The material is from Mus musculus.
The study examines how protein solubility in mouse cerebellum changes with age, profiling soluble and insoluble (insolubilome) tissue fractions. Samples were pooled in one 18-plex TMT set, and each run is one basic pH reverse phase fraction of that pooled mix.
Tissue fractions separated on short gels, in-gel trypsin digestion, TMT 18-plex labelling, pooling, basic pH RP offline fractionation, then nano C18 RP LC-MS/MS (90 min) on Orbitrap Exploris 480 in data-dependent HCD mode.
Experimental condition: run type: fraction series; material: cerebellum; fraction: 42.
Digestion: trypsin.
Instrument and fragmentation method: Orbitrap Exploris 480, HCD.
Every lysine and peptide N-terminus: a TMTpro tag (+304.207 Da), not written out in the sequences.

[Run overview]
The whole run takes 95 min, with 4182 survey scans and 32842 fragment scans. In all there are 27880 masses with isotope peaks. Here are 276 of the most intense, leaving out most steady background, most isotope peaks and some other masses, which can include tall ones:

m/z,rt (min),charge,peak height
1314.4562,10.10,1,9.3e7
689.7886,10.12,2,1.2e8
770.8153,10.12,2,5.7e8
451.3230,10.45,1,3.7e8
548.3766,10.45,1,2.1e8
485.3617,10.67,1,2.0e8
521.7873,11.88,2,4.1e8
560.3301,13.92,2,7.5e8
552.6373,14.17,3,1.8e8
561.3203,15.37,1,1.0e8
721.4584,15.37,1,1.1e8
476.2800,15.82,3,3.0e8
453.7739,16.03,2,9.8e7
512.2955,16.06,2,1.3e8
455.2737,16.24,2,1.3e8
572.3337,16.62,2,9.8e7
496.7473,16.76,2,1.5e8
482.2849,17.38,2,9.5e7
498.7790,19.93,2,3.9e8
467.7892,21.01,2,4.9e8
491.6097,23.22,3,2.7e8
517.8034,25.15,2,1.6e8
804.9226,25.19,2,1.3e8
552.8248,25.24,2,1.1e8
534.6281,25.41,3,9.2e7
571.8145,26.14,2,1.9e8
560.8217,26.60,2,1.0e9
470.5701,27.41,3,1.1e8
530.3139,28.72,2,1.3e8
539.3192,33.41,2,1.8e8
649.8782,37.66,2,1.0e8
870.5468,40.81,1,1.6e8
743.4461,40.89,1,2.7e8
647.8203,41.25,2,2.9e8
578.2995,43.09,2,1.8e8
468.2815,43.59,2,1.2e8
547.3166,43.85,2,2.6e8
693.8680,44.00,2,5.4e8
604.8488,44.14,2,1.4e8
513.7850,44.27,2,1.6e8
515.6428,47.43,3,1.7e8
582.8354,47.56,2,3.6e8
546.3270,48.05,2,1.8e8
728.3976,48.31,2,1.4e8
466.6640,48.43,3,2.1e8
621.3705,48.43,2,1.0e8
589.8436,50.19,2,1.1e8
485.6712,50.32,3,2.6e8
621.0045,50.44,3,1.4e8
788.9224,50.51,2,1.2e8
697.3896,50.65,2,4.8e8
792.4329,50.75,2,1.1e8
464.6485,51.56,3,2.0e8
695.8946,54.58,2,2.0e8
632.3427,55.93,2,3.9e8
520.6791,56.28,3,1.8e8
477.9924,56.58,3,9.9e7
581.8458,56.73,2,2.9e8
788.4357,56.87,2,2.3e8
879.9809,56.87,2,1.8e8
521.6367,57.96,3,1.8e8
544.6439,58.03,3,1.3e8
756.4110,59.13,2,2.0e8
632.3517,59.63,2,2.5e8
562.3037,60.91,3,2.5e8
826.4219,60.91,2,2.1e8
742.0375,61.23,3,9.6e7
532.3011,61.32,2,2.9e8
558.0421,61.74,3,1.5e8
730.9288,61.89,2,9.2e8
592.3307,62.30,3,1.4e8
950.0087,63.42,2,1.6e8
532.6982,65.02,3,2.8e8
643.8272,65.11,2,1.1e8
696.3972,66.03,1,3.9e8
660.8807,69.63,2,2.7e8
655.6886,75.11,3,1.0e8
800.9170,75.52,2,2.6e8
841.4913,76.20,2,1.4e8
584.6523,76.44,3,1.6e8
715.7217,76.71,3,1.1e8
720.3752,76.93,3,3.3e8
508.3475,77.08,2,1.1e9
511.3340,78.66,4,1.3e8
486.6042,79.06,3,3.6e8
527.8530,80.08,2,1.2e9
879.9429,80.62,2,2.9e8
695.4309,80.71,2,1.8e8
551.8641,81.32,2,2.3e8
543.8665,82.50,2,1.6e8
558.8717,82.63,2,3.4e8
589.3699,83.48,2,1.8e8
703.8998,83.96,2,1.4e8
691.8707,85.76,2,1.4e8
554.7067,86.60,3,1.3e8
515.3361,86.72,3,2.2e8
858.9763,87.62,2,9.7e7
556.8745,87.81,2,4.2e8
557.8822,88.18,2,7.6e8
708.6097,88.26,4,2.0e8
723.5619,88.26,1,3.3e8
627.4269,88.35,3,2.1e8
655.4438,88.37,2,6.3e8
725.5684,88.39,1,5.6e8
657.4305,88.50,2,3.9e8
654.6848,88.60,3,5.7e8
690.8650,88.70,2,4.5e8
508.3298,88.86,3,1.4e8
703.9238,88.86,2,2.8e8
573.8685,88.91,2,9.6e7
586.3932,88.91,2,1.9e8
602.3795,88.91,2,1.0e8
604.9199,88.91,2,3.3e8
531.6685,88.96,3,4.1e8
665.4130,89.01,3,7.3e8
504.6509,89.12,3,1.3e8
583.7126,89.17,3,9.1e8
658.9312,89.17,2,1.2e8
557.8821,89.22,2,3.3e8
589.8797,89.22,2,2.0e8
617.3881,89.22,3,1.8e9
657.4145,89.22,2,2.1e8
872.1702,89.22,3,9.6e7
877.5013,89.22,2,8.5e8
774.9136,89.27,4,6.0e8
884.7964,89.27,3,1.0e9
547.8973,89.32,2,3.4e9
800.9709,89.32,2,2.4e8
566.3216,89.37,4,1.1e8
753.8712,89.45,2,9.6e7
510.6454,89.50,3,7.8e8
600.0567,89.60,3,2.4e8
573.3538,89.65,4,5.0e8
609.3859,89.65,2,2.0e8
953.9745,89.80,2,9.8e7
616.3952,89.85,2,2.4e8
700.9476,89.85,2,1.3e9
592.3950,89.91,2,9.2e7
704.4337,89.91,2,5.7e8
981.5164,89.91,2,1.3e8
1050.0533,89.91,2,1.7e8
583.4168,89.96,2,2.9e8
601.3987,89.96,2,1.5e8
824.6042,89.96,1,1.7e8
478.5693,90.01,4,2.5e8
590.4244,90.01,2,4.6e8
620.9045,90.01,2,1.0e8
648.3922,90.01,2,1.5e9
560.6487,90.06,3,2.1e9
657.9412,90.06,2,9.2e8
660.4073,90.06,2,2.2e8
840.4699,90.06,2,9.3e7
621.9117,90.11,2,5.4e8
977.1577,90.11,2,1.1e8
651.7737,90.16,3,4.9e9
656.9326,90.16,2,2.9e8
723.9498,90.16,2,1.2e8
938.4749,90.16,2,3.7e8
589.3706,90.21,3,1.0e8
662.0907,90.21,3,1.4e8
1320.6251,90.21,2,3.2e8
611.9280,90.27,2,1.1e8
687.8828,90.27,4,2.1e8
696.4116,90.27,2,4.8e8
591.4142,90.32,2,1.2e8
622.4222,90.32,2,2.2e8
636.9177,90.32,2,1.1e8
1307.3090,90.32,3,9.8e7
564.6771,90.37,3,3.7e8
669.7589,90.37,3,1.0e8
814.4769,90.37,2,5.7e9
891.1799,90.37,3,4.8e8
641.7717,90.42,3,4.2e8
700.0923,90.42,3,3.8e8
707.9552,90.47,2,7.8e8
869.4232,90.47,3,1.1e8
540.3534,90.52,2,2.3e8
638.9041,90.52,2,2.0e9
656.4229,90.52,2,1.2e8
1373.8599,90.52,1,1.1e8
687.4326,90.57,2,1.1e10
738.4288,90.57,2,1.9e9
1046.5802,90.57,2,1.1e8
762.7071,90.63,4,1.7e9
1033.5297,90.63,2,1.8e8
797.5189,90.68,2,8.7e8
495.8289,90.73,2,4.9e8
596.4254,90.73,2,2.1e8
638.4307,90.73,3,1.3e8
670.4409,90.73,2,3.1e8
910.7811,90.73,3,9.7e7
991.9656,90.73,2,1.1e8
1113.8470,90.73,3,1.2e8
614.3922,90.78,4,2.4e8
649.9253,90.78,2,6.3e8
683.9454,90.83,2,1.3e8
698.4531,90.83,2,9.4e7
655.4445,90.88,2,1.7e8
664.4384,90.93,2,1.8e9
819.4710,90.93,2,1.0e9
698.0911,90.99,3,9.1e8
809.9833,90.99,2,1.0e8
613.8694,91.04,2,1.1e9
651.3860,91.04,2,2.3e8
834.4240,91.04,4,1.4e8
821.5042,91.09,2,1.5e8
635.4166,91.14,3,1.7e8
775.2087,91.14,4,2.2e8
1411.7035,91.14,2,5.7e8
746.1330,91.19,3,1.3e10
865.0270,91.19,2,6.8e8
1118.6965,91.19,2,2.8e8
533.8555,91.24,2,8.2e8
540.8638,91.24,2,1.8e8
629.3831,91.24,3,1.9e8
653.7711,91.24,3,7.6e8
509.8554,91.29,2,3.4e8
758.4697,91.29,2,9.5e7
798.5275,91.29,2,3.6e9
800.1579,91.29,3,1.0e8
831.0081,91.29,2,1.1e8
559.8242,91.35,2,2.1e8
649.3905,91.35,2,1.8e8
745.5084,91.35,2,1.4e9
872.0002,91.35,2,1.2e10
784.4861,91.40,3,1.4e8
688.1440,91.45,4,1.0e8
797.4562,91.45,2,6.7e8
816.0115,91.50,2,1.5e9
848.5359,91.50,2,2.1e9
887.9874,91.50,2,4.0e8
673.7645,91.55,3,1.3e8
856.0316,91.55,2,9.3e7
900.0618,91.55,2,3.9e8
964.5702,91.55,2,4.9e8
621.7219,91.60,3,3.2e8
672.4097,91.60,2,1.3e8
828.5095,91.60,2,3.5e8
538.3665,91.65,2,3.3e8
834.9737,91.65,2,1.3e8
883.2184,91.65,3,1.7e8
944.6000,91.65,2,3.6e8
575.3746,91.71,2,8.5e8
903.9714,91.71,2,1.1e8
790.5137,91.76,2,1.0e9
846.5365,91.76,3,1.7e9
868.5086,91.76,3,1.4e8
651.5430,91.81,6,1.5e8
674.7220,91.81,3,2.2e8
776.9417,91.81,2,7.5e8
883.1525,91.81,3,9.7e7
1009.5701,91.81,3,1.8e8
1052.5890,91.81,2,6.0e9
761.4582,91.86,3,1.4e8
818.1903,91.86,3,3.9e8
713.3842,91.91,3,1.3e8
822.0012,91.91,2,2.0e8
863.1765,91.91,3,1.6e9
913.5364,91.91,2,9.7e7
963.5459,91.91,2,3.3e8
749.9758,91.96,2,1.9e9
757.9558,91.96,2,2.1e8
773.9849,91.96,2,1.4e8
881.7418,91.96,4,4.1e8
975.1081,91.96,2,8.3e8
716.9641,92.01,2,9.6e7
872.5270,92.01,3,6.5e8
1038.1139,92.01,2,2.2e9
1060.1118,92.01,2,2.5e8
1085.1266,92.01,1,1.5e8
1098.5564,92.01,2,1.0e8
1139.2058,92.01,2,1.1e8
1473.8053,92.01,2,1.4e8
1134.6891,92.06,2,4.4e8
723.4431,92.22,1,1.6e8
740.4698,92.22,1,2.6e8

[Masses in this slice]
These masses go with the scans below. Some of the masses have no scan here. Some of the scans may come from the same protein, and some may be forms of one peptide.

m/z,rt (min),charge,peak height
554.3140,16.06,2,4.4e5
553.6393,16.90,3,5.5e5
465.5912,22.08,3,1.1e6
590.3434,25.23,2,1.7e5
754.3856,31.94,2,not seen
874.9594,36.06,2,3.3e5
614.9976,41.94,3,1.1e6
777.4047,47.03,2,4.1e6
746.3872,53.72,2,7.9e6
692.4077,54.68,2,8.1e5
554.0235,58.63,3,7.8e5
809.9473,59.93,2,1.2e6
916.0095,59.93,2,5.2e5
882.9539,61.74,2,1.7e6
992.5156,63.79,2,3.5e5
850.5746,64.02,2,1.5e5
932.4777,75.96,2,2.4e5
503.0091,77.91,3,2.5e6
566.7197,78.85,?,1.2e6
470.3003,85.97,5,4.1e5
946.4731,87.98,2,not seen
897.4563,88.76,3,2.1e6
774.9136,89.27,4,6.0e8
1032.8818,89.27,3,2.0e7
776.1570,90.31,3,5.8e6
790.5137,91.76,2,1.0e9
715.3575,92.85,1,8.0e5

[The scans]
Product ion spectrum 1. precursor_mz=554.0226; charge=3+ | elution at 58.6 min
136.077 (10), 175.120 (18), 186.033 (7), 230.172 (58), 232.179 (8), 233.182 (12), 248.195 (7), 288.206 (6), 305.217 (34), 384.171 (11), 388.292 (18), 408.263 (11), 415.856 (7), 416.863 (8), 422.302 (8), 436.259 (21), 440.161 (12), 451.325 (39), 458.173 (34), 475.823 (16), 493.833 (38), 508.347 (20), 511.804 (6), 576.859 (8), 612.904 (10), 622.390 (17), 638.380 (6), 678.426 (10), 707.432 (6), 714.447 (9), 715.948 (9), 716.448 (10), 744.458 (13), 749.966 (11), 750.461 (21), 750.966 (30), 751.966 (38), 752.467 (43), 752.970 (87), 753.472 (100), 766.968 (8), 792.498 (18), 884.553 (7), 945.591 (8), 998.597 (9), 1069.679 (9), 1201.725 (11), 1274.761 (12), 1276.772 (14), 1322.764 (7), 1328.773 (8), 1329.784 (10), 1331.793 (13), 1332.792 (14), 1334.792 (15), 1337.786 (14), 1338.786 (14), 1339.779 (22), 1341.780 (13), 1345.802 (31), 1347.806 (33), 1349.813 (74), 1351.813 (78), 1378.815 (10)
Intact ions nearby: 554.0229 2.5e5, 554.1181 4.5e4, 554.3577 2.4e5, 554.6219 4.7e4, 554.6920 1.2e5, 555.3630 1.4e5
Top hit: MKGLNGK
Posterior probability: 90%
Peaks accounted for: {"451.33": "y1+", "305.22": "tag ion", "436.26": "b1+", "508.35": "y2+", "792.50": "y5+", "622.39": "y3+", "408.26": "a1+", "612.90": "y6++", "576.86": "b5++"}

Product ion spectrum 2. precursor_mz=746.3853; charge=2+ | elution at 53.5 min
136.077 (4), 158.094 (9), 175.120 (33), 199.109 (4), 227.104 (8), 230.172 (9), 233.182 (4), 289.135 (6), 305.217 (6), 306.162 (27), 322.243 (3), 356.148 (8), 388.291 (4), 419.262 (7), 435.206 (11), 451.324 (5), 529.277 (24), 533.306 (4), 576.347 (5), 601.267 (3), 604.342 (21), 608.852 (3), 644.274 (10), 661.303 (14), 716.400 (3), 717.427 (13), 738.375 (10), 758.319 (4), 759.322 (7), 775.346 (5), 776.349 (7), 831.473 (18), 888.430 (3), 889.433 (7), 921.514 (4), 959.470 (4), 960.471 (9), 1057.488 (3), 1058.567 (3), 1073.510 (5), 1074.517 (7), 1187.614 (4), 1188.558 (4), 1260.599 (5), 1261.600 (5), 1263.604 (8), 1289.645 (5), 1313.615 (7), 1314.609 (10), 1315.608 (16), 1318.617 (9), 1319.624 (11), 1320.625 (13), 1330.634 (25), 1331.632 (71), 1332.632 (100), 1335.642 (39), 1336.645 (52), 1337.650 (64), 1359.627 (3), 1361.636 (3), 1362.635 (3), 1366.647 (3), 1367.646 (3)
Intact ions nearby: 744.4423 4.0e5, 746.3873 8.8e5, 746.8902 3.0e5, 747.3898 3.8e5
Top hit: NNALNPEEMR
Posterior probability: 99%
Peaks accounted for: {"175.12": "y1+", "306.16": "y2+", "604.34": "b3+", "831.47": "b5+", "661.30": "y5+", "717.43": "b4+", "435.21": "y3+", "644.27": "y5-NH3+", "158.09": "y1-NH3+", "356.15": "internal PEE", "419.26": "b1+", "305.22": "tag ion", "289.14": "y2-NH3+", "576.35": "a3+", "775.35": "y6+", "1073.51": "y9+", "533.31": "b2+", "959.47": "y8+", "758.32": "y6-NH3+", "888.43": "y7+"}

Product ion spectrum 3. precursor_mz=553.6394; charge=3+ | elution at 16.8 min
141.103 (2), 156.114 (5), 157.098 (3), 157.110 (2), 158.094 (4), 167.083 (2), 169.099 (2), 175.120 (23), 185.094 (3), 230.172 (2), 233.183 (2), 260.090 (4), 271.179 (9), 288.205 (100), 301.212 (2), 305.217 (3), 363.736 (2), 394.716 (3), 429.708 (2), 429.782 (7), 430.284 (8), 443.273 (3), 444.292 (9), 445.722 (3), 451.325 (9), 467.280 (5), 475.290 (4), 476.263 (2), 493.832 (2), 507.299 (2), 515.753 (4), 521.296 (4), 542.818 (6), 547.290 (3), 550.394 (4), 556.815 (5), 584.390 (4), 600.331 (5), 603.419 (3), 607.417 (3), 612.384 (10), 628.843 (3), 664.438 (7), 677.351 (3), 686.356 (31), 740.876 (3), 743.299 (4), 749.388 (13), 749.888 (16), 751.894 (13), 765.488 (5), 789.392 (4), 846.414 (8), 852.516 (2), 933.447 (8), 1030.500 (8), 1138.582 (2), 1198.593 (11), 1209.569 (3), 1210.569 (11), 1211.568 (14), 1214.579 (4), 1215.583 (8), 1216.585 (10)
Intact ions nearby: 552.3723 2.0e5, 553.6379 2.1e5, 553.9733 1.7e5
Top hit: RPAPSGGGGASGDLR
Posterior probability: 99%
Peaks accounted for: {"288.21": "y2+", "686.36": "b13++", "175.12": "y1+", "1198.59": "y14+", "612.38": "b3-NH3+", "271.18": "y2-NH3+", "933.45": "y11+", "1030.50": "y12+", "846.41": "y10+", "556.82": "b10++", "600.33": "b11++", "521.30": "b9++", "158.09": "y1-NH3+", "789.39": "y9+", "515.75": "y12++", "260.09": "internal SGD", "185.09": "internal PS", "157.10": "internal PS-CO", "305.22": "tag ion", "628.84": "b12++", "547.29": "y5+", "677.35": "b13-H2O++", "157.11": "y1-H2O+", "169.10": "internal PA", "363.74": "b4++", "141.10": "internal PA-CO", "167.08": "internal PS-H2O", "852.52": "b6-H2O+"}

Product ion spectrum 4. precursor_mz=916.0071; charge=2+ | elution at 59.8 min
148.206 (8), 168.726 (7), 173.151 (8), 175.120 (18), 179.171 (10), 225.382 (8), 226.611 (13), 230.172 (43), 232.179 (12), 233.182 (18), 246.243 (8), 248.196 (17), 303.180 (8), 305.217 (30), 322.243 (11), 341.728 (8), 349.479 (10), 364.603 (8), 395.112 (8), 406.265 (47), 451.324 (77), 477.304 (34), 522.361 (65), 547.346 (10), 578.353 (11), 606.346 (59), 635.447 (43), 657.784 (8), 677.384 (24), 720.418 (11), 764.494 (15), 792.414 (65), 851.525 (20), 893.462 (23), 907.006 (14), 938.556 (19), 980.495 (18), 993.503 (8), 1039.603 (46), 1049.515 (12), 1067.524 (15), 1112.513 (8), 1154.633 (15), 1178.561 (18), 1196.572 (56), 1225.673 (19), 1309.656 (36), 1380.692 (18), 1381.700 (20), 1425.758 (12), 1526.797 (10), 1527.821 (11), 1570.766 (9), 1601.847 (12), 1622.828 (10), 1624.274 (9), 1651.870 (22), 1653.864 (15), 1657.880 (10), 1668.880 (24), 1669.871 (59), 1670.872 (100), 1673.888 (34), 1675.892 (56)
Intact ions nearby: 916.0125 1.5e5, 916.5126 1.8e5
Top hit: TAEADTSSELAK
Posterior probability: 99%
Peaks accounted for: {"451.32": "y1+", "522.36": "y2+", "792.41": "b5+", "606.35": "b3+", "1196.57": "b9+", "406.27": "b1+", "1039.60": "y7+", "635.45": "y3+", "1309.66": "b10+", "477.30": "b2+", "305.22": "tag ion", "677.38": "b4+", "893.46": "b6+", "1381.70": "b11+ isotope", "851.53": "y5+", "938.56": "y6+", "1225.67": "y9+", "1380.69": "b11+", "980.50": "b7+", "1178.56": "b9-H2O+", "1154.63": "y8+", "1067.52": "b8+", "764.49": "y4+", "907.01": "prec-H2O++", "1425.76": "y11+", "1049.52": "b8-H2O+", "578.35": "a3+"}

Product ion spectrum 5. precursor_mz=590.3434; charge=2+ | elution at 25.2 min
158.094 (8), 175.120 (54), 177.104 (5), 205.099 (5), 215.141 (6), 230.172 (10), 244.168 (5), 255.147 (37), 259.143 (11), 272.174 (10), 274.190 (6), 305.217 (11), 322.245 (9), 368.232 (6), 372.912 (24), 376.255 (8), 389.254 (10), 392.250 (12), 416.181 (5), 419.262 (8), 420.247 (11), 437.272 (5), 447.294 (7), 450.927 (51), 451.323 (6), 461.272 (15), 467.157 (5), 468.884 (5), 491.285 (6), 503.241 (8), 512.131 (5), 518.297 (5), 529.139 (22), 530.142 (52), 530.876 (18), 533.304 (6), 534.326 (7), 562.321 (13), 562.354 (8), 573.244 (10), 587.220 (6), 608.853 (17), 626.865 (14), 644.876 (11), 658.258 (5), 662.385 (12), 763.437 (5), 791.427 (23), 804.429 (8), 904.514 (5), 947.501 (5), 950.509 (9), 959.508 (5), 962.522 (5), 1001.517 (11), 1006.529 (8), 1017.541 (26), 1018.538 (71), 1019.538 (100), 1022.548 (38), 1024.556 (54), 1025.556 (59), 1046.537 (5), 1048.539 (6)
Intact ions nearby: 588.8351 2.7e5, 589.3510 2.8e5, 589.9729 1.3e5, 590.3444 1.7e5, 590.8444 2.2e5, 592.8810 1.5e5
Top hit: AASQELTR
Posterior probability: 99%
Peaks accounted for: {"175.12": "y1+", "791.43": "b5+", "662.39": "b4+", "305.22": "tag ion", "259.14": "y2-NH3+", "389.25": "y3+", "158.09": "y1-NH3+", "804.43": "y7+", "376.26": "b1+", "534.33": "b3+", "447.29": "b2+", "518.30": "y4+", "763.44": "a5+", "904.51": "b6+"}

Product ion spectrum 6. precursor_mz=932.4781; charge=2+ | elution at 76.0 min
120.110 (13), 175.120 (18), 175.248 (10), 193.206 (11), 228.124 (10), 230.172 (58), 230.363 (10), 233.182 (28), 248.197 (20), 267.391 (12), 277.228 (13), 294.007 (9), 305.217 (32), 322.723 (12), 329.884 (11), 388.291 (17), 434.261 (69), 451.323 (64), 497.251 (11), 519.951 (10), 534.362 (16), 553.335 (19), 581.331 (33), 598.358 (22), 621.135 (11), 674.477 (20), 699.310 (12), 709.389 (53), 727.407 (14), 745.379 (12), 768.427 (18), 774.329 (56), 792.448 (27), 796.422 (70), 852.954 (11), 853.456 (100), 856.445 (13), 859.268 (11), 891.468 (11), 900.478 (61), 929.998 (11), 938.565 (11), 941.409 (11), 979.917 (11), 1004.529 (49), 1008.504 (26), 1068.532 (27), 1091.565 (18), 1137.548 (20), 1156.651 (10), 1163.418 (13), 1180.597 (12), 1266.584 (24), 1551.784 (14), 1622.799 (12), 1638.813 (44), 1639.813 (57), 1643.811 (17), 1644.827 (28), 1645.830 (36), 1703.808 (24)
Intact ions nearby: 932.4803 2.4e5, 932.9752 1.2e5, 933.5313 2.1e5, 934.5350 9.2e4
Top hit: EFQSPDEEM[Oxidation]K
Posterior probability: 99%
Peaks accounted for: {"796.42": "b4+", "434.26": "b1+", "451.32": "y1+", "900.48": "prec-CH4SO++", "709.39": "b3+", "1004.53": "y6-CH4SO+", "581.33": "b2+", "305.22": "tag ion", "792.45": "y4-CH4SO+", "1068.53": "y6+", "1008.50": "b6+", "1266.58": "b8+", "598.36": "y2+", "1137.55": "b7+", "553.34": "a2+", "768.43": "a4+", "1091.57": "y7-CH4SO+", "534.36": "y2-CH4SO+", "727.41": "y3+", "856.45": "y4+"}

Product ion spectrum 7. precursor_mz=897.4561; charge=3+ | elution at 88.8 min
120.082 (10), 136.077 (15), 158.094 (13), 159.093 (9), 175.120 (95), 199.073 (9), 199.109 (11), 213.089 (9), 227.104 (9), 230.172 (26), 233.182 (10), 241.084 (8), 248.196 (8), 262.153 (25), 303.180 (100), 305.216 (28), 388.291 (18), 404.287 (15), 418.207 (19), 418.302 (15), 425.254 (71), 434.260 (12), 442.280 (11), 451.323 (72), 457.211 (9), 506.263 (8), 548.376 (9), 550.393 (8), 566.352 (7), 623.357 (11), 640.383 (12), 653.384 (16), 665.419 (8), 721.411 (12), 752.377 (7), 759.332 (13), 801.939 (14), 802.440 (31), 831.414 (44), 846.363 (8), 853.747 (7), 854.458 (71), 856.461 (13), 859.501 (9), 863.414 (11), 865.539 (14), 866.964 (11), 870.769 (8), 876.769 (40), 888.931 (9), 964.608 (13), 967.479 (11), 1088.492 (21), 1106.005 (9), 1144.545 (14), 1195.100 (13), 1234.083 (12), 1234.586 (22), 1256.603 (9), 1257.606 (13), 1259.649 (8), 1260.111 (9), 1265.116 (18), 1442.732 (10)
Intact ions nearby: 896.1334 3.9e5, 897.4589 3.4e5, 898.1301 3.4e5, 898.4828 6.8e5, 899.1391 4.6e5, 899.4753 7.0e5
Top hit: VGAGAGAAPFREVDEISPEDDQR
Posterior probability: 90%
Peaks accounted for: {"303.18": "y2+", "175.12": "y1+", "305.22": "tag ion", "1088.49": "y9+", "418.21": "y3+", "404.29": "b1+", "801.94": "b14++", "158.09": "y1-NH3+", "759.33": "y6+", "120.08": "F immonium", "859.50": "b8+", "846.36": "y7+"}

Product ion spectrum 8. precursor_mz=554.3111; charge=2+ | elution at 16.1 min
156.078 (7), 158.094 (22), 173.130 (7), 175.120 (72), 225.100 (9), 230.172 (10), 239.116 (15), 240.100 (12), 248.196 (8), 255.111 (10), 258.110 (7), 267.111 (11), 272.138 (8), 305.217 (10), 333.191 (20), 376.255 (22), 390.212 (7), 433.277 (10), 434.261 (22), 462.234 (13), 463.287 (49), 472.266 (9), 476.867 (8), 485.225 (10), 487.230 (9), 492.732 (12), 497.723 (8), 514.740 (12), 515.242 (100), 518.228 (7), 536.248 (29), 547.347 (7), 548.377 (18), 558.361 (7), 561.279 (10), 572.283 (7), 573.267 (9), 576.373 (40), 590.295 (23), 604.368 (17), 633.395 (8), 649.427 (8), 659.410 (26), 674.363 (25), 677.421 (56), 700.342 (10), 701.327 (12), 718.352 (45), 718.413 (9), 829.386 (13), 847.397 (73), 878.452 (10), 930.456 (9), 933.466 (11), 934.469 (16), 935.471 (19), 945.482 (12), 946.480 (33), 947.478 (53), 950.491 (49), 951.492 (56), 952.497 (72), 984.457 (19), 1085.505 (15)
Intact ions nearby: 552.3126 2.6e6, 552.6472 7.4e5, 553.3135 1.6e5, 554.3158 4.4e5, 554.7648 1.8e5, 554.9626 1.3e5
Top hit: EIGNTNR
Posterior probability: 98%
Peaks accounted for: {"175.12": "y1+", "576.37": "a3+", "674.36": "y6+", "158.09": "y1-NH3+", "434.26": "b1+", "604.37": "b3+", "305.22": "tag ion", "561.28": "y5+", "718.41": "b4+", "487.23": "y4-NH3+", "272.14": "y2-NH3+", "390.21": "y3+", "547.35": "b2+"}

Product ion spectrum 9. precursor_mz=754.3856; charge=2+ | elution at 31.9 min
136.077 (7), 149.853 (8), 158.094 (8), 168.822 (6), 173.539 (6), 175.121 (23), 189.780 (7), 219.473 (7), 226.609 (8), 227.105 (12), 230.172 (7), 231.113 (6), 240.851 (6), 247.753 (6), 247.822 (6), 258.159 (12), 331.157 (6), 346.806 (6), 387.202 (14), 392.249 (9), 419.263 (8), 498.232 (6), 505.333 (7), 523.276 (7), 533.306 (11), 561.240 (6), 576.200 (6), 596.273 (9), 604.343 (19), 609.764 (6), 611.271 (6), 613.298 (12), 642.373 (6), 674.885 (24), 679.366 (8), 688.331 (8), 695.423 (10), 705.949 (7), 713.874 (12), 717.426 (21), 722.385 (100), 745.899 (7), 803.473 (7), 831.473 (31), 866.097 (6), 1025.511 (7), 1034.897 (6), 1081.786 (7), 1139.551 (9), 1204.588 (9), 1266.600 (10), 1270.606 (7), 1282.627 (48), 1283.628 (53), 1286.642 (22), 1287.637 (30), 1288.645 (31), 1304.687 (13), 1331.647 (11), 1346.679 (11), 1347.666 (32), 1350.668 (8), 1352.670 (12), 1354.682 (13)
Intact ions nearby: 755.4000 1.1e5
Against scan 2, this peptide measures about 16.00 Da heavier. The peaks in common include that scan's b1+, b2+, b3+, b4+, b5+ and y1+.
Top hit: NNALNPEEM[Oxidation]R
Posterior probability: 90%
Peaks accounted for: {"722.39": "prec-CH4SO++", "831.47": "b5+", "175.12": "y1+", "717.43": "b4+", "604.34": "b3+", "387.20": "y3-CH4SO+", "613.30": "y5-CH4SO+", "258.16": "y2-CH4SO+", "533.31": "b2+", "158.09": "y1-NH3+", "419.26": "b1+", "803.47": "a5+", "1025.51": "y9-CH4SO+"}

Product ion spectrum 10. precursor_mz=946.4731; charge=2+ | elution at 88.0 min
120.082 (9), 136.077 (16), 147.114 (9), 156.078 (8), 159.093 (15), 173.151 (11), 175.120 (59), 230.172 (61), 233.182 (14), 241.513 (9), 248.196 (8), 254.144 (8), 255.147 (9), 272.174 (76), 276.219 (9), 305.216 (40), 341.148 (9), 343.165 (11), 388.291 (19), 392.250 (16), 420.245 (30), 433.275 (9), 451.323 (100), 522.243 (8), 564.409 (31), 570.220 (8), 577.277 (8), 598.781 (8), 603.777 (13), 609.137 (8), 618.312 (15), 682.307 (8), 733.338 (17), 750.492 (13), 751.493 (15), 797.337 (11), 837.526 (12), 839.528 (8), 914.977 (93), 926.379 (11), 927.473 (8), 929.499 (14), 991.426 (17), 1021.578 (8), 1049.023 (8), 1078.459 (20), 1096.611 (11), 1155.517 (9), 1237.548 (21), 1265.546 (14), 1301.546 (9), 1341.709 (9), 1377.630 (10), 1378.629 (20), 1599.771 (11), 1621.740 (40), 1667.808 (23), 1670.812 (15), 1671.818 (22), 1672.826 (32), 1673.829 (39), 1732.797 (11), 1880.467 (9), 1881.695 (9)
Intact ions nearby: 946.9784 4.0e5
Top hit: DM[Oxidation]DDEESWIK
Posterior probability: 99%
Peaks accounted for: {"451.32": "y1+", "305.22": "tag ion", "564.41": "y2+", "420.25": "b1+", "1078.46": "b7-CH4SO+", "991.43": "b6-CH4SO+", "733.34": "b4-CH4SO+", "392.25": "a1+", "159.09": "W immonium", "618.31": "b3-CH4SO+", "750.49": "y3+", "837.53": "y4+", "797.34": "b4+", "926.38": "b5+", "1377.63": "b9-CH4SO+", "682.31": "b3+"}

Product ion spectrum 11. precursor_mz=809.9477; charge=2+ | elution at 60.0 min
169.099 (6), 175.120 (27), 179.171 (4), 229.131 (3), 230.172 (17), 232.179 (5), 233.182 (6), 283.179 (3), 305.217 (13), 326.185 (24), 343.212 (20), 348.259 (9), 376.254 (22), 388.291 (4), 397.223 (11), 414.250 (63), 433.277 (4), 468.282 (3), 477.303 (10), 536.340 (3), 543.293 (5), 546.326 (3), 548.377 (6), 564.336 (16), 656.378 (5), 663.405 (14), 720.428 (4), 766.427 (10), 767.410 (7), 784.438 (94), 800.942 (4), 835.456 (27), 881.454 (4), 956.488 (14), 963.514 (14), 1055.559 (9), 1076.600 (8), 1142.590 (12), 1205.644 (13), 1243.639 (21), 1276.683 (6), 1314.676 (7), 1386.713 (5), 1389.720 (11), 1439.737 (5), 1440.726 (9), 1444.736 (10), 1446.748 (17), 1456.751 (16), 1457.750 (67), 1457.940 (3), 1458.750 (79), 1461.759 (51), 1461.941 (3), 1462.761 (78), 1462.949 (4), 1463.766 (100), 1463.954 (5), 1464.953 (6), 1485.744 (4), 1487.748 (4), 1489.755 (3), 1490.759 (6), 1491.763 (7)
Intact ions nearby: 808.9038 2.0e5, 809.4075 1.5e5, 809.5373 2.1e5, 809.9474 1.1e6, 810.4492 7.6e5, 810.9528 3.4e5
Top hit: ATSVGDQLEAPAR
Posterior probability: 99%
Peaks accounted for: {"784.44": "y7+", "414.25": "y4+", "175.12": "y1+", "835.46": "b6+", "326.19": "y3-NH3+", "376.25": "b1+", "1243.64": "y12+", "343.21": "y3+", "564.34": "b3+", "956.49": "y9+", "963.51": "b7+", "663.41": "b4+", "305.22": "tag ion", "1205.64": "b9+", "1142.59": "y11+", "397.22": "y4-NH3+", "766.43": "y7-H2O+", "477.30": "b2+", "1055.56": "y10+", "348.26": "a1+", "1076.60": "b8+", "767.41": "y7-NH3+", "169.10": "internal AP", "1276.68": "b10+", "656.38": "y6+", "543.29": "y5+", "800.94": "prec-H2O++", "881.45": "y8-H2O+", "720.43": "b5+", "536.34": "a3+", "229.13": "y2-NH3+", "546.33": "b3-H2O+"}

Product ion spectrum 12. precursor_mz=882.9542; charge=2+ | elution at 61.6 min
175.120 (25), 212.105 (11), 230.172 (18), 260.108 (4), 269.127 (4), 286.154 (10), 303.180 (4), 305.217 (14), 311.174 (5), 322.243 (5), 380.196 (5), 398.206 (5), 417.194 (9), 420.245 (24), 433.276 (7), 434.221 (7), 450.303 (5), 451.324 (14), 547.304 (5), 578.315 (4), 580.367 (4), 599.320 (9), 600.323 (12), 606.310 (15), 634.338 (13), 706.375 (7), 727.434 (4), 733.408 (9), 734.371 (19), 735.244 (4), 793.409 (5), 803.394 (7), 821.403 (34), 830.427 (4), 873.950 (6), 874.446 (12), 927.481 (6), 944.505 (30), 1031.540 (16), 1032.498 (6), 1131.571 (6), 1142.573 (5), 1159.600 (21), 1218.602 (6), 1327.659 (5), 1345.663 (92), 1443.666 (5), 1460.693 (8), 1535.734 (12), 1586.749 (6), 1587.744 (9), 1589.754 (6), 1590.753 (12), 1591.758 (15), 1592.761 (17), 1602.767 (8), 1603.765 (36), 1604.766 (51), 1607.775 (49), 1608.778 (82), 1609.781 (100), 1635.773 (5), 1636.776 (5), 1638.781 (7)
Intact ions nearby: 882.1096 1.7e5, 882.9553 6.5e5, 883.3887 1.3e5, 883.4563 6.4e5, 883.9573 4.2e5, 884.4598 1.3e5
Top hit: DGEQSPNVSLMQR
Posterior probability: 99%
Peaks accounted for: {"1345.66": "y12+", "821.40": "b5+", "944.51": "y8+", "175.12": "y1+", "420.25": "b1+", "1159.60": "y10+", "734.37": "b4+", "1031.54": "y9+", "606.31": "b3+", "305.22": "tag ion", "634.34": "y5+", "874.45": "prec-NH3++", "212.11": "internal PN", "286.15": "y2-NH3+", "733.41": "y6+", "417.19": "y3-NH3+", "706.38": "a4+", "803.39": "b5-H2O+", "434.22": "y3+", "927.48": "y8-NH3+", "1032.50": "b7+", "1218.60": "b9+", "873.95": "prec-H2O++", "1131.57": "b8+", "547.30": "y4+", "311.17": "internal PNV", "398.21": "internal SPNV", "1142.57": "y10-NH3+", "793.41": "a5+", "1327.66": "y12-H2O+", "303.18": "y2+", "260.11": "internal MQ", "830.43": "y7-NH3+", "578.32": "a3+"}

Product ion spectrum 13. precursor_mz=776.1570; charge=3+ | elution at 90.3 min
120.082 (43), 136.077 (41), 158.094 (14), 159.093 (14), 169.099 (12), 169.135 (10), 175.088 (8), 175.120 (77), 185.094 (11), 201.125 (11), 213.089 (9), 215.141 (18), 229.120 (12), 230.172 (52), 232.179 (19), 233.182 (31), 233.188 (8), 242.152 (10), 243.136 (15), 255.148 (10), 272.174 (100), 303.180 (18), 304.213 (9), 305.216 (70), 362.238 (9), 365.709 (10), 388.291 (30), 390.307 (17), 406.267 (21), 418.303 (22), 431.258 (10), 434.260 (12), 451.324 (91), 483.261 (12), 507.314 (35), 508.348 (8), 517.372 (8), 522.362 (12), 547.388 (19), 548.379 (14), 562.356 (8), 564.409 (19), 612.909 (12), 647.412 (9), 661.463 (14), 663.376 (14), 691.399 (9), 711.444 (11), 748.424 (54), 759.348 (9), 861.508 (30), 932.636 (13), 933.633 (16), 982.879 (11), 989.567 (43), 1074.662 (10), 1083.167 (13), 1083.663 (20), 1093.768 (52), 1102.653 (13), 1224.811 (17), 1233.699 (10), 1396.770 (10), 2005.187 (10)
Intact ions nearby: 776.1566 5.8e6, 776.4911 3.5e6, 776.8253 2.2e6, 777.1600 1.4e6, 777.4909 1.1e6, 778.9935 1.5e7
Top hit: TTPSGLQIMPLKK
Posterior probability: 98%
Peaks accounted for: {"451.32": "y1+", "305.22": "tag ion", "748.42": "b5+", "1093.77": "y4+", "989.57": "b7+", "507.31": "b2+", "861.51": "b6+", "406.27": "b1+", "547.39": "y4++", "1224.81": "y5+", "1102.65": "b8+", "483.26": "internal PSGLQ", "612.91": "y5++", "1074.66": "a8+", "1233.70": "b9+", "691.40": "b4+"}

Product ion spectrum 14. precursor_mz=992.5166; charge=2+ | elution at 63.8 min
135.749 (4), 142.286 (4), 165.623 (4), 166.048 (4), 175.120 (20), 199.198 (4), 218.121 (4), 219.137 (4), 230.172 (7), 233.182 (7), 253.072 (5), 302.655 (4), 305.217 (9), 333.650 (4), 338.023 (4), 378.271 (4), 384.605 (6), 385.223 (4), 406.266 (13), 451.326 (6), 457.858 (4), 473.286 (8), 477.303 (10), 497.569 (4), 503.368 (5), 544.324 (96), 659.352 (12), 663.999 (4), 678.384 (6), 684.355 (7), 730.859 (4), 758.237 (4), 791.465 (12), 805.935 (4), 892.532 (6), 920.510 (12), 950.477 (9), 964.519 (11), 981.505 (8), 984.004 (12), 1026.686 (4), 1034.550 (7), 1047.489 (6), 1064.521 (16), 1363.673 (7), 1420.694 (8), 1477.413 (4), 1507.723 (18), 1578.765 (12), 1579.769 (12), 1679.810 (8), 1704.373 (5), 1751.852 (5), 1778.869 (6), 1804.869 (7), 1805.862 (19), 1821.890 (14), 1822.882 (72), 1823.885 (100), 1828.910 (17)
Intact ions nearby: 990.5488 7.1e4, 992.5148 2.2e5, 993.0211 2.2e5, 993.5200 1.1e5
Top hit: TASGGIENYQDAAQVR
Posterior probability: 99%
Peaks accounted for: {"544.32": "y5+", "175.12": "y1+", "1507.72": "y14+", "1064.52": "y9+", "406.27": "b1+", "791.47": "b6+", "1579.77": "y15+ isotope", "920.51": "b7+", "659.35": "y6+", "984.00": "prec-NH3++", "1578.77": "y15+", "477.30": "b2+", "950.48": "y8+", "305.22": "tag ion", "473.29": "y4+", "1420.69": "y13+", "1363.67": "y12+", "1034.55": "b8+", "1047.49": "y9-NH3+", "678.38": "b5+", "378.27": "a1+", "385.22": "y3-NH3+"}

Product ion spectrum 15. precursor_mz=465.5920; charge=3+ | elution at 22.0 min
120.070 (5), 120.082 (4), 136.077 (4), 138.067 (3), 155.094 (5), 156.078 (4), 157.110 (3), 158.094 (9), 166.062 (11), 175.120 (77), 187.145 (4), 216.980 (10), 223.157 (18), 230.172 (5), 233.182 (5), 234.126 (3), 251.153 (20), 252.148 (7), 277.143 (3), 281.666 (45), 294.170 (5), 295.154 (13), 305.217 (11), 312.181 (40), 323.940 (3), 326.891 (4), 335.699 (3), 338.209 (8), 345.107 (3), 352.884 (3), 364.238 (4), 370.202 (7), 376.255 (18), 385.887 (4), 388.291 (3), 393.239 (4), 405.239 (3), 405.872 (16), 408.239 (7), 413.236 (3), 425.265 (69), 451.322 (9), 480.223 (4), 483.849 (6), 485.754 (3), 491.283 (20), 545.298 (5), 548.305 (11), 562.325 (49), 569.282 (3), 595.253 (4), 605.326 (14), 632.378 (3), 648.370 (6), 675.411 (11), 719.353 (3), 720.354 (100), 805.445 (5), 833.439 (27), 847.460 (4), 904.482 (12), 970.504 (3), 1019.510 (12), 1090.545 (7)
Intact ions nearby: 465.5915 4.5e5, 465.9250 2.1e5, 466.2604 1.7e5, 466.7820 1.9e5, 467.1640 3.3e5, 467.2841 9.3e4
Top hit: ADGGDIHIHR
Posterior probability: 99%
Peaks accounted for: {"720.35": "b5+", "175.12": "y1+", "425.27": "y3+", "562.33": "y4+", "281.67": "y4++", "312.18": "y2+", "833.44": "b6+", "491.28": "b2+", "251.15": "internal IH", "376.26": "b1+", "223.16": "internal IH-CO", "605.33": "b4+", "295.15": "y2-NH3+", "904.48": "y8+", "1019.51": "y9+", "675.41": "y5+", "305.22": "tag ion", "548.31": "b3+", "158.09": "y1-NH3+", "338.21": "y5++", "408.24": "y3-NH3+", "294.17": "y2-H2O+", "805.45": "a6+", "545.30": "y4-NH3+", "847.46": "y7+", "364.24": "internal IHI", "485.75": "b7++", "970.50": "b7+", "345.11": "internal DGGD", "157.11": "y1-H2O+"}

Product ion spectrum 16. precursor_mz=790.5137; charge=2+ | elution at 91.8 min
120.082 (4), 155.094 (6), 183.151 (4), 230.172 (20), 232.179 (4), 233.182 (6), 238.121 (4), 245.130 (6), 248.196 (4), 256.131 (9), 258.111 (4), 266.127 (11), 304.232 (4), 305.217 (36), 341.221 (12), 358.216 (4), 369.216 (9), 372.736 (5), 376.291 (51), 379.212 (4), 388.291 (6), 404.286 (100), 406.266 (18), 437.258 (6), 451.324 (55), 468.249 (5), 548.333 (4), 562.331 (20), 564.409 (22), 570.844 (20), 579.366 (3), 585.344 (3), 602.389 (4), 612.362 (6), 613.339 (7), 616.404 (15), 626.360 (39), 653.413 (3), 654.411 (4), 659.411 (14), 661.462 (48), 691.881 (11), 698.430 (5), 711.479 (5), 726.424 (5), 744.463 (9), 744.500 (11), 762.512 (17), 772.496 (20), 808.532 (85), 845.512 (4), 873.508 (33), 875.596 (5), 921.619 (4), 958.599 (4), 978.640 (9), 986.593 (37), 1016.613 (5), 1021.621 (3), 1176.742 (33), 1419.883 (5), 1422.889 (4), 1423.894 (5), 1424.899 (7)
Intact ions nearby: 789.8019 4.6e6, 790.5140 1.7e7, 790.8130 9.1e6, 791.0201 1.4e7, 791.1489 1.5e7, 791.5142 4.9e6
Top hit: VPTGLPFIK
Posterior probability: 99%
Peaks accounted for: {"404.29": "b1+", "808.53": "y4+", "451.32": "y1+", "376.29": "a1+", "305.22": "tag ion", "1176.74": "y8+", "564.41": "y2+", "772.50": "b5+", "659.41": "b4+", "744.50": "a5+", "978.64": "y6+", "369.22": "internal PTGL", "256.13": "internal PTG", "613.34": "internal PTGLPF", "245.13": "internal PF", "1016.61": "b7+", "711.48": "y3+", "921.62": "y5+", "120.08": "F immonium", "358.22": "internal LPF", "602.39": "b3+", "238.12": "internal PTG-H2O"}

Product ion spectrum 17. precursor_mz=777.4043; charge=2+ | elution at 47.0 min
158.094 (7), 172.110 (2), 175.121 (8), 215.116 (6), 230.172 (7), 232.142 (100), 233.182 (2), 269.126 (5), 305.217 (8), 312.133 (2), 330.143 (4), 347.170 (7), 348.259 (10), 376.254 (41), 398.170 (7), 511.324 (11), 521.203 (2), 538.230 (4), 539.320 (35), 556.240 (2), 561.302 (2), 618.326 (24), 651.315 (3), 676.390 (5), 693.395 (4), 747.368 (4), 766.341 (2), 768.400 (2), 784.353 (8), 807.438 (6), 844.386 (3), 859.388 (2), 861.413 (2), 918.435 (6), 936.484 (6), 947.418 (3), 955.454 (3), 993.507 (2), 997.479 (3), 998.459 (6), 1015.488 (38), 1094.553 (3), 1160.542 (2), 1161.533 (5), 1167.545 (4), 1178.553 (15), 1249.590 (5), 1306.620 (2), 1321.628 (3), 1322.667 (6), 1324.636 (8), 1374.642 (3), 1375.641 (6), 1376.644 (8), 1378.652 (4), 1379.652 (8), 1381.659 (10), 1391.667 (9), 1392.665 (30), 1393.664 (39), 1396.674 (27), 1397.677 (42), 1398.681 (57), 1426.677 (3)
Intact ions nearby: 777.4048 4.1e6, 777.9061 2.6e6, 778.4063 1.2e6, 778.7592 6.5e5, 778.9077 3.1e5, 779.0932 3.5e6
Top hit: AYPGNEGTIDGR
Posterior probability: 99%
Peaks accounted for: {"232.14": "y2+", "376.25": "b1+", "1015.49": "y10+", "539.32": "b2+", "618.33": "y6+", "1178.55": "y11+", "511.32": "a2+", "348.26": "a1+", "175.12": "y1+", "305.22": "tag ion", "158.09": "y1-NH3+", "347.17": "y3+", "398.17": "internal PGNE", "215.12": "y2-NH3+", "998.46": "y10-NH3+", "807.44": "b5+", "1322.67": "b10+", "918.44": "y9+", "936.48": "b6+", "1161.53": "y11-NH3+", "269.13": "internal PGN", "330.14": "y3-NH3+", "747.37": "y7+", "693.40": "b4+", "844.39": "y8-NH3+", "997.48": "y10-H2O+", "1094.55": "b8+", "561.30": "y5+", "556.24": "internal PGNEGT", "768.40": "prec-H2O++", "861.41": "y8+", "993.51": "b7+", "1160.54": "y11-H2O+"}

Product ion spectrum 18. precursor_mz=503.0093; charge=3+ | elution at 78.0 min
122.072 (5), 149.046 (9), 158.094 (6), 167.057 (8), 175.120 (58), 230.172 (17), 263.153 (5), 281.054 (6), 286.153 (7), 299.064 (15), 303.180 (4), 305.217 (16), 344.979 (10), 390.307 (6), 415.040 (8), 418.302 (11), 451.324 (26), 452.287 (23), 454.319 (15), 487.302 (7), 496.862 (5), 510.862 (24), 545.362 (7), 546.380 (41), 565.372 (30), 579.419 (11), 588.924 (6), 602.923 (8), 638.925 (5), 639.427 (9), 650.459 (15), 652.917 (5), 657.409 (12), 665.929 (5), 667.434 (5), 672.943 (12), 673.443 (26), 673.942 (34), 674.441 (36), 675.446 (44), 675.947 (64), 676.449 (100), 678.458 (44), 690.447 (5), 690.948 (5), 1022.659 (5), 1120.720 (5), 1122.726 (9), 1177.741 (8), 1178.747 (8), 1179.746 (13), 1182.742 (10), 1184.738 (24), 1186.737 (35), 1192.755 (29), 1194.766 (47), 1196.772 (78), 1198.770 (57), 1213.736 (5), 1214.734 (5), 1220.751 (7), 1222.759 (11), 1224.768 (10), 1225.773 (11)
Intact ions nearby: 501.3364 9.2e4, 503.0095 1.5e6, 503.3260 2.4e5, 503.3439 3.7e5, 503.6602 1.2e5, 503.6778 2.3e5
Top hit: LKGLALQR
Posterior probability: 99%
Peaks accounted for: {"175.12": "y1+", "546.38": "b5++", "510.86": "b4++", "305.22": "tag ion", "454.32": "b3++", "657.41": "y6+", "418.30": "b1+", "602.92": "b6++", "545.36": "y7++", "286.15": "y2-NH3+", "487.30": "y4+", "158.09": "y1-NH3+", "390.31": "a1+", "303.18": "y2+"}

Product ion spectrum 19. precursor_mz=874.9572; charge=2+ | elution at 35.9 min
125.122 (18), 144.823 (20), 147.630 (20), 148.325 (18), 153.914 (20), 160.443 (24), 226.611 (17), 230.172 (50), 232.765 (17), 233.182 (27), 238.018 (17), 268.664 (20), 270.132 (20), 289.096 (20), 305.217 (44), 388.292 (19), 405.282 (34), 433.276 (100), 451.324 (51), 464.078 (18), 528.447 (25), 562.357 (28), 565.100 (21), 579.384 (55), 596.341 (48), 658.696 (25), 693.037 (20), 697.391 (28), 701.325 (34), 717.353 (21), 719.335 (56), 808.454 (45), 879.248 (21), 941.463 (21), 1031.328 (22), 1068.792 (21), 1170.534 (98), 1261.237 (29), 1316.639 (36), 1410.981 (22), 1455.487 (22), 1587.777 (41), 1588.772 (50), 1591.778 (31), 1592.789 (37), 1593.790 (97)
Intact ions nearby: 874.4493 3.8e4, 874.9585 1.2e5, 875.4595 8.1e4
Top hit: QYTEDNDQK
Posterior probability: 99%
Peaks accounted for: {"433.28": "b1+", "1170.53": "b7+", "579.38": "y2+", "451.32": "y1+", "596.34": "b2+", "808.45": "y4+", "305.22": "tag ion", "1316.64": "y8+", "405.28": "a1+", "562.36": "y2-NH3+", "697.39": "b3+", "941.46": "b5+"}

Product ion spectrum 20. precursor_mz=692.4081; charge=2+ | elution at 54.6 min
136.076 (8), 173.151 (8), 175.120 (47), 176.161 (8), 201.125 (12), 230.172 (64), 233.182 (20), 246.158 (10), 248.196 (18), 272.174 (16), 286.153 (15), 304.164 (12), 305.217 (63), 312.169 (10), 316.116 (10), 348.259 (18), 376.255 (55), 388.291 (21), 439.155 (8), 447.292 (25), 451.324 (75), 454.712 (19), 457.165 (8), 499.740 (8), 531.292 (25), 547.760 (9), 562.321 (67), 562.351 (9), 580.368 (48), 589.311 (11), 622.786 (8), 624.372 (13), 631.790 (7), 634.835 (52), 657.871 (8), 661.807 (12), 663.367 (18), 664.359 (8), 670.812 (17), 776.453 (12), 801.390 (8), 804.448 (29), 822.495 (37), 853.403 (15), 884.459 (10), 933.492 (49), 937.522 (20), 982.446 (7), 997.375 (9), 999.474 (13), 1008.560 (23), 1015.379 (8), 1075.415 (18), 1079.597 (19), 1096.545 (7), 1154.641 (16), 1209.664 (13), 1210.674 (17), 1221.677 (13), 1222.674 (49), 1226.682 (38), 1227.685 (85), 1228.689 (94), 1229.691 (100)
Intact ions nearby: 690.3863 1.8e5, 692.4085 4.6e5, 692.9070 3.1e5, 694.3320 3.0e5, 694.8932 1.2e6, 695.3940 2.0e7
Top hit: AADEIEK
Posterior probability: 99%
Peaks accounted for: {"451.32": "y1+", "562.32": "b3+", "305.22": "tag ion", "376.26": "b1+", "933.49": "b6+", "580.37": "y2+", "822.50": "y4+", "804.45": "b5+", "447.29": "b2+", "1008.56": "y6+", "937.52": "y5+", "348.26": "a1+", "776.45": "a5+", "316.12": "internal ADE", "562.35": "y2-H2O+"}

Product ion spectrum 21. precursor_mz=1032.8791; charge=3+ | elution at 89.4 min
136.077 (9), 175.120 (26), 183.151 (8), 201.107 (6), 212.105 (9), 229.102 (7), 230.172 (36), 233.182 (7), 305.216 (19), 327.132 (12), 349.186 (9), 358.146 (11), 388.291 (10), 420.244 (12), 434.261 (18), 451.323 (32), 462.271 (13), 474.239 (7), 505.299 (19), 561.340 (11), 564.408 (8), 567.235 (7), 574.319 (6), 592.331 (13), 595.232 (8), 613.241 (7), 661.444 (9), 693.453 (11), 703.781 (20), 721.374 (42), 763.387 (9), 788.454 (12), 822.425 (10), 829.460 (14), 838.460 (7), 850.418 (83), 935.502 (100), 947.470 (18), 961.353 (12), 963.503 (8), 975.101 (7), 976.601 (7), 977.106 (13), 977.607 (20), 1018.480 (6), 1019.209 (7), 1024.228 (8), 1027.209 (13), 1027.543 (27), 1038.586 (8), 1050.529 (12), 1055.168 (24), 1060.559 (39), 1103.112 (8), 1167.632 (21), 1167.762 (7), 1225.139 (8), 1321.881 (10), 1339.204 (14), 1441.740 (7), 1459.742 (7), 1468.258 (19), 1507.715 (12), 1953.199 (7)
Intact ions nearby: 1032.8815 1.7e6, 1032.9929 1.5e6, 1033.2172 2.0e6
Top hit: DVEDEETWIREKEPIAASTNR
Posterior probability: 90%
Peaks accounted for: {"1027.54": "prec-NH3+++ isotope", "175.12": "y1+", "1167.63": "y17++", "305.22": "tag ion", "1339.20": "y20++", "829.46": "y8+", "1027.21": "prec-NH3+++", "420.24": "b1+", "763.39": "b4+", "1038.59": "y15++", "1103.11": "y16++", "1225.14": "y18++"}

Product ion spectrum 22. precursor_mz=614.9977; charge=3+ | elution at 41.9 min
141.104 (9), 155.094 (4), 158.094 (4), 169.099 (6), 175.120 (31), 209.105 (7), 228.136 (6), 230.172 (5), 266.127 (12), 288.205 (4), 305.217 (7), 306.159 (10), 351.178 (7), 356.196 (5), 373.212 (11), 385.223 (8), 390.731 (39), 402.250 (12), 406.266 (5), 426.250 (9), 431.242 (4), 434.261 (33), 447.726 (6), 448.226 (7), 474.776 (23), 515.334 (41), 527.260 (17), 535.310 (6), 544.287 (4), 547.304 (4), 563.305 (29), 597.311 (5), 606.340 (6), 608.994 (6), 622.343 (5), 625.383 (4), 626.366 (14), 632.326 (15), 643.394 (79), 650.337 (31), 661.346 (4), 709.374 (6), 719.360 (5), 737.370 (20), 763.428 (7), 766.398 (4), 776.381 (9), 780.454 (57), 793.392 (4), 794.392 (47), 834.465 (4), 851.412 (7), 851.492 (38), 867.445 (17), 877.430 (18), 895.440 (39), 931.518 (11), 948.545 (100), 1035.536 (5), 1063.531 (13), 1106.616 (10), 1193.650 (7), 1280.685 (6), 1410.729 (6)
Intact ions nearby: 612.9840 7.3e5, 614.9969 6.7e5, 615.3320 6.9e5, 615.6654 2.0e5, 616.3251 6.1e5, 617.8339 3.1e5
Top hit: EESSGTPAHQLNLR
Posterior probability: 99%
Peaks accounted for: {"948.55": "y8+", "643.39": "y5+", "780.45": "y6+", "794.39": "b5+", "515.33": "y4+", "895.44": "b6+", "390.73": "y6++", "851.49": "y7+", "434.26": "b1+", "650.34": "b3+", "175.12": "y1+", "563.31": "b2+", "474.78": "y8++", "737.37": "b4+", "877.43": "b6-H2O+", "867.45": "a6+", "632.33": "b3-H2O+", "626.37": "y5-NH3+", "1063.53": "b8+", "402.25": "y3+", "266.13": "internal HQ", "931.52": "y8-NH3+", "306.16": "internal PAH", "1106.62": "y10+", "426.25": "y7++", "141.10": "internal PA-CO", "776.38": "b5-H2O+", "385.22": "y3-NH3+", "1193.65": "y11+", "763.43": "y6-NH3+", "209.11": "internal AH", "305.22": "tag ion", "1280.69": "y12+", "709.37": "a4+", "169.10": "internal PA", "535.31": "a2+", "608.99": "prec-H2O+++", "228.14": "internal LN", "622.34": "a3+", "406.27": "a1+", "719.36": "b4-H2O+", "1035.54": "a8+", "356.20": "internal QLN", "547.30": "internal PAHQL", "288.21": "y2+", "834.47": "y7-NH3+", "766.40": "a5+", "158.09": "y1-NH3+", "661.35": "internal PAHQLN"}

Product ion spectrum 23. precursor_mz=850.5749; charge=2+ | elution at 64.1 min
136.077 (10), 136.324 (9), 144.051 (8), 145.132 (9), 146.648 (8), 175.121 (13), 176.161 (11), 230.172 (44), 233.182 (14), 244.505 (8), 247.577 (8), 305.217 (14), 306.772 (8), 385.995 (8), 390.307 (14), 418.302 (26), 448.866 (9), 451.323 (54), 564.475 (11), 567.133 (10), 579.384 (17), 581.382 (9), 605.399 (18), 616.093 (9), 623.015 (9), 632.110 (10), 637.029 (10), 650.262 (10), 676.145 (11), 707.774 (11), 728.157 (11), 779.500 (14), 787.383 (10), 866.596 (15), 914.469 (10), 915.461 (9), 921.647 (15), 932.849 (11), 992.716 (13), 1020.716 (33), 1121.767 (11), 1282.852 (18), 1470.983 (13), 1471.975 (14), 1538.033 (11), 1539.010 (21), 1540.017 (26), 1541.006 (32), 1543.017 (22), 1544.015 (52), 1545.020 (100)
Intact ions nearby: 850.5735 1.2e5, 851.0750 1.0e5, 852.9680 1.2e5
Top hit: IKAVTQK
Posterior probability: 80%
Other possibilities: LKAVTQK, 20%
These differ only by I and L, which have the same mass.
Fragments explained for the leading candidate: {"451.32": "y1+", "1020.72": "b4+", "418.30": "b1+", "1282.85": "y6+", "579.38": "y2+", "921.65": "b3+", "305.22": "tag ion", "779.50": "y4+", "390.31": "a1+", "992.72": "a4+", "1121.77": "b5+"}

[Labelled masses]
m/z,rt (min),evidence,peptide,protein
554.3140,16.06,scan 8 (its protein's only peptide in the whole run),EIGNTNR,Trmt2a (rests on one peptide)
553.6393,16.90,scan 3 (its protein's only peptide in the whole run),RPAPSGGGGASGDLR,Zfp36l2 (rests on one peptide)
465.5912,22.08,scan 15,ADGGDIHIHR,Uncharacterized protein KIAA0930 homolog (Q3UE31)
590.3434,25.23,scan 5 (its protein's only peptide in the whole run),AASQELTR,Dact1 (rests on one peptide)
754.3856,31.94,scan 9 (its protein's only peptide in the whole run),NNALNPEEM[Oxidation]R,Kpna6 (rests on one peptide)
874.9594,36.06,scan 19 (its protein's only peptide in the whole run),QYTEDNDQK,Mios (rests on one peptide)
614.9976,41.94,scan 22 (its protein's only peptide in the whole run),EESSGTPAHQLNLR,Fermt2 (rests on one peptide)
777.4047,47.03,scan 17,AYPGNEGTIDGR,Uncharacterized protein KIAA0930 homolog (Q3UE31)
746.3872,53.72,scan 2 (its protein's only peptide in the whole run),NNALNPEEMR,Kpna6 (rests on one peptide)
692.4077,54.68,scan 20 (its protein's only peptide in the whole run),AADEIEK,Otulin (rests on one peptide)
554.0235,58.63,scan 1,MKGLNGK,Sptan1
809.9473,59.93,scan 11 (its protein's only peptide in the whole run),ATSVGDQLEAPAR,Atp8a2 (rests on one peptide)
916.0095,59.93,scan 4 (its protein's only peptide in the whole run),TAEADTSSELAK,Setd2 (rests on one peptide)
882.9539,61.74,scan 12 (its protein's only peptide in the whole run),DGEQSPNVSLMQR,Dcaf6 (rests on one peptide)
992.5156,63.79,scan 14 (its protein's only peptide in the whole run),TASGGIENYQDAAQVR,Amy1 (rests on one peptide)
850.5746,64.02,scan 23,IKAVTQK (I or L uncertain),Sptan1
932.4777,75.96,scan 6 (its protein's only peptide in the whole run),EFQSPDEEM[Oxidation]K,Sf3b1 (rests on one peptide)
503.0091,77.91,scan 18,LKGLALQR,Sptan1
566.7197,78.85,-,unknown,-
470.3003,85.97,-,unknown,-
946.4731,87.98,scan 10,DM[Oxidation]DDEESWIK,Sptan1
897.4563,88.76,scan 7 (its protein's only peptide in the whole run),VGAGAGAAPFREVDEISPEDDQR,Rbm15 (rests on one peptide)
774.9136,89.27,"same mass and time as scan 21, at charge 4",DVEDEETWIREKEPIAASTNR,Sptan1
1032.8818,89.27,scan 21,DVEDEETWIREKEPIAASTNR,Sptan1
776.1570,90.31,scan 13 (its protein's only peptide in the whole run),TTPSGLQIMPLKK,Cdyl2 (rests on one peptide)
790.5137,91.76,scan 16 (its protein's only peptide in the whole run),VPTGLPFIK,Icmt (rests on one peptide)
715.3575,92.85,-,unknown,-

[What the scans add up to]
- Scans 1, 10, 18, 21 and 23: 5 peptides of Spectrin alpha chain, non-erythrocytic 1 (Sptan1, P16546). These scans cover residues 240-247, 792-812, 840-846, 1772-1781 and 1951-1957 of its 2472 residues.
- Scans 15 and 17: 2 peptides of Uncharacterized protein KIAA0930 homolog (Q3UE31). These scans cover residues 60-71 and 126-135 of its 404 residues.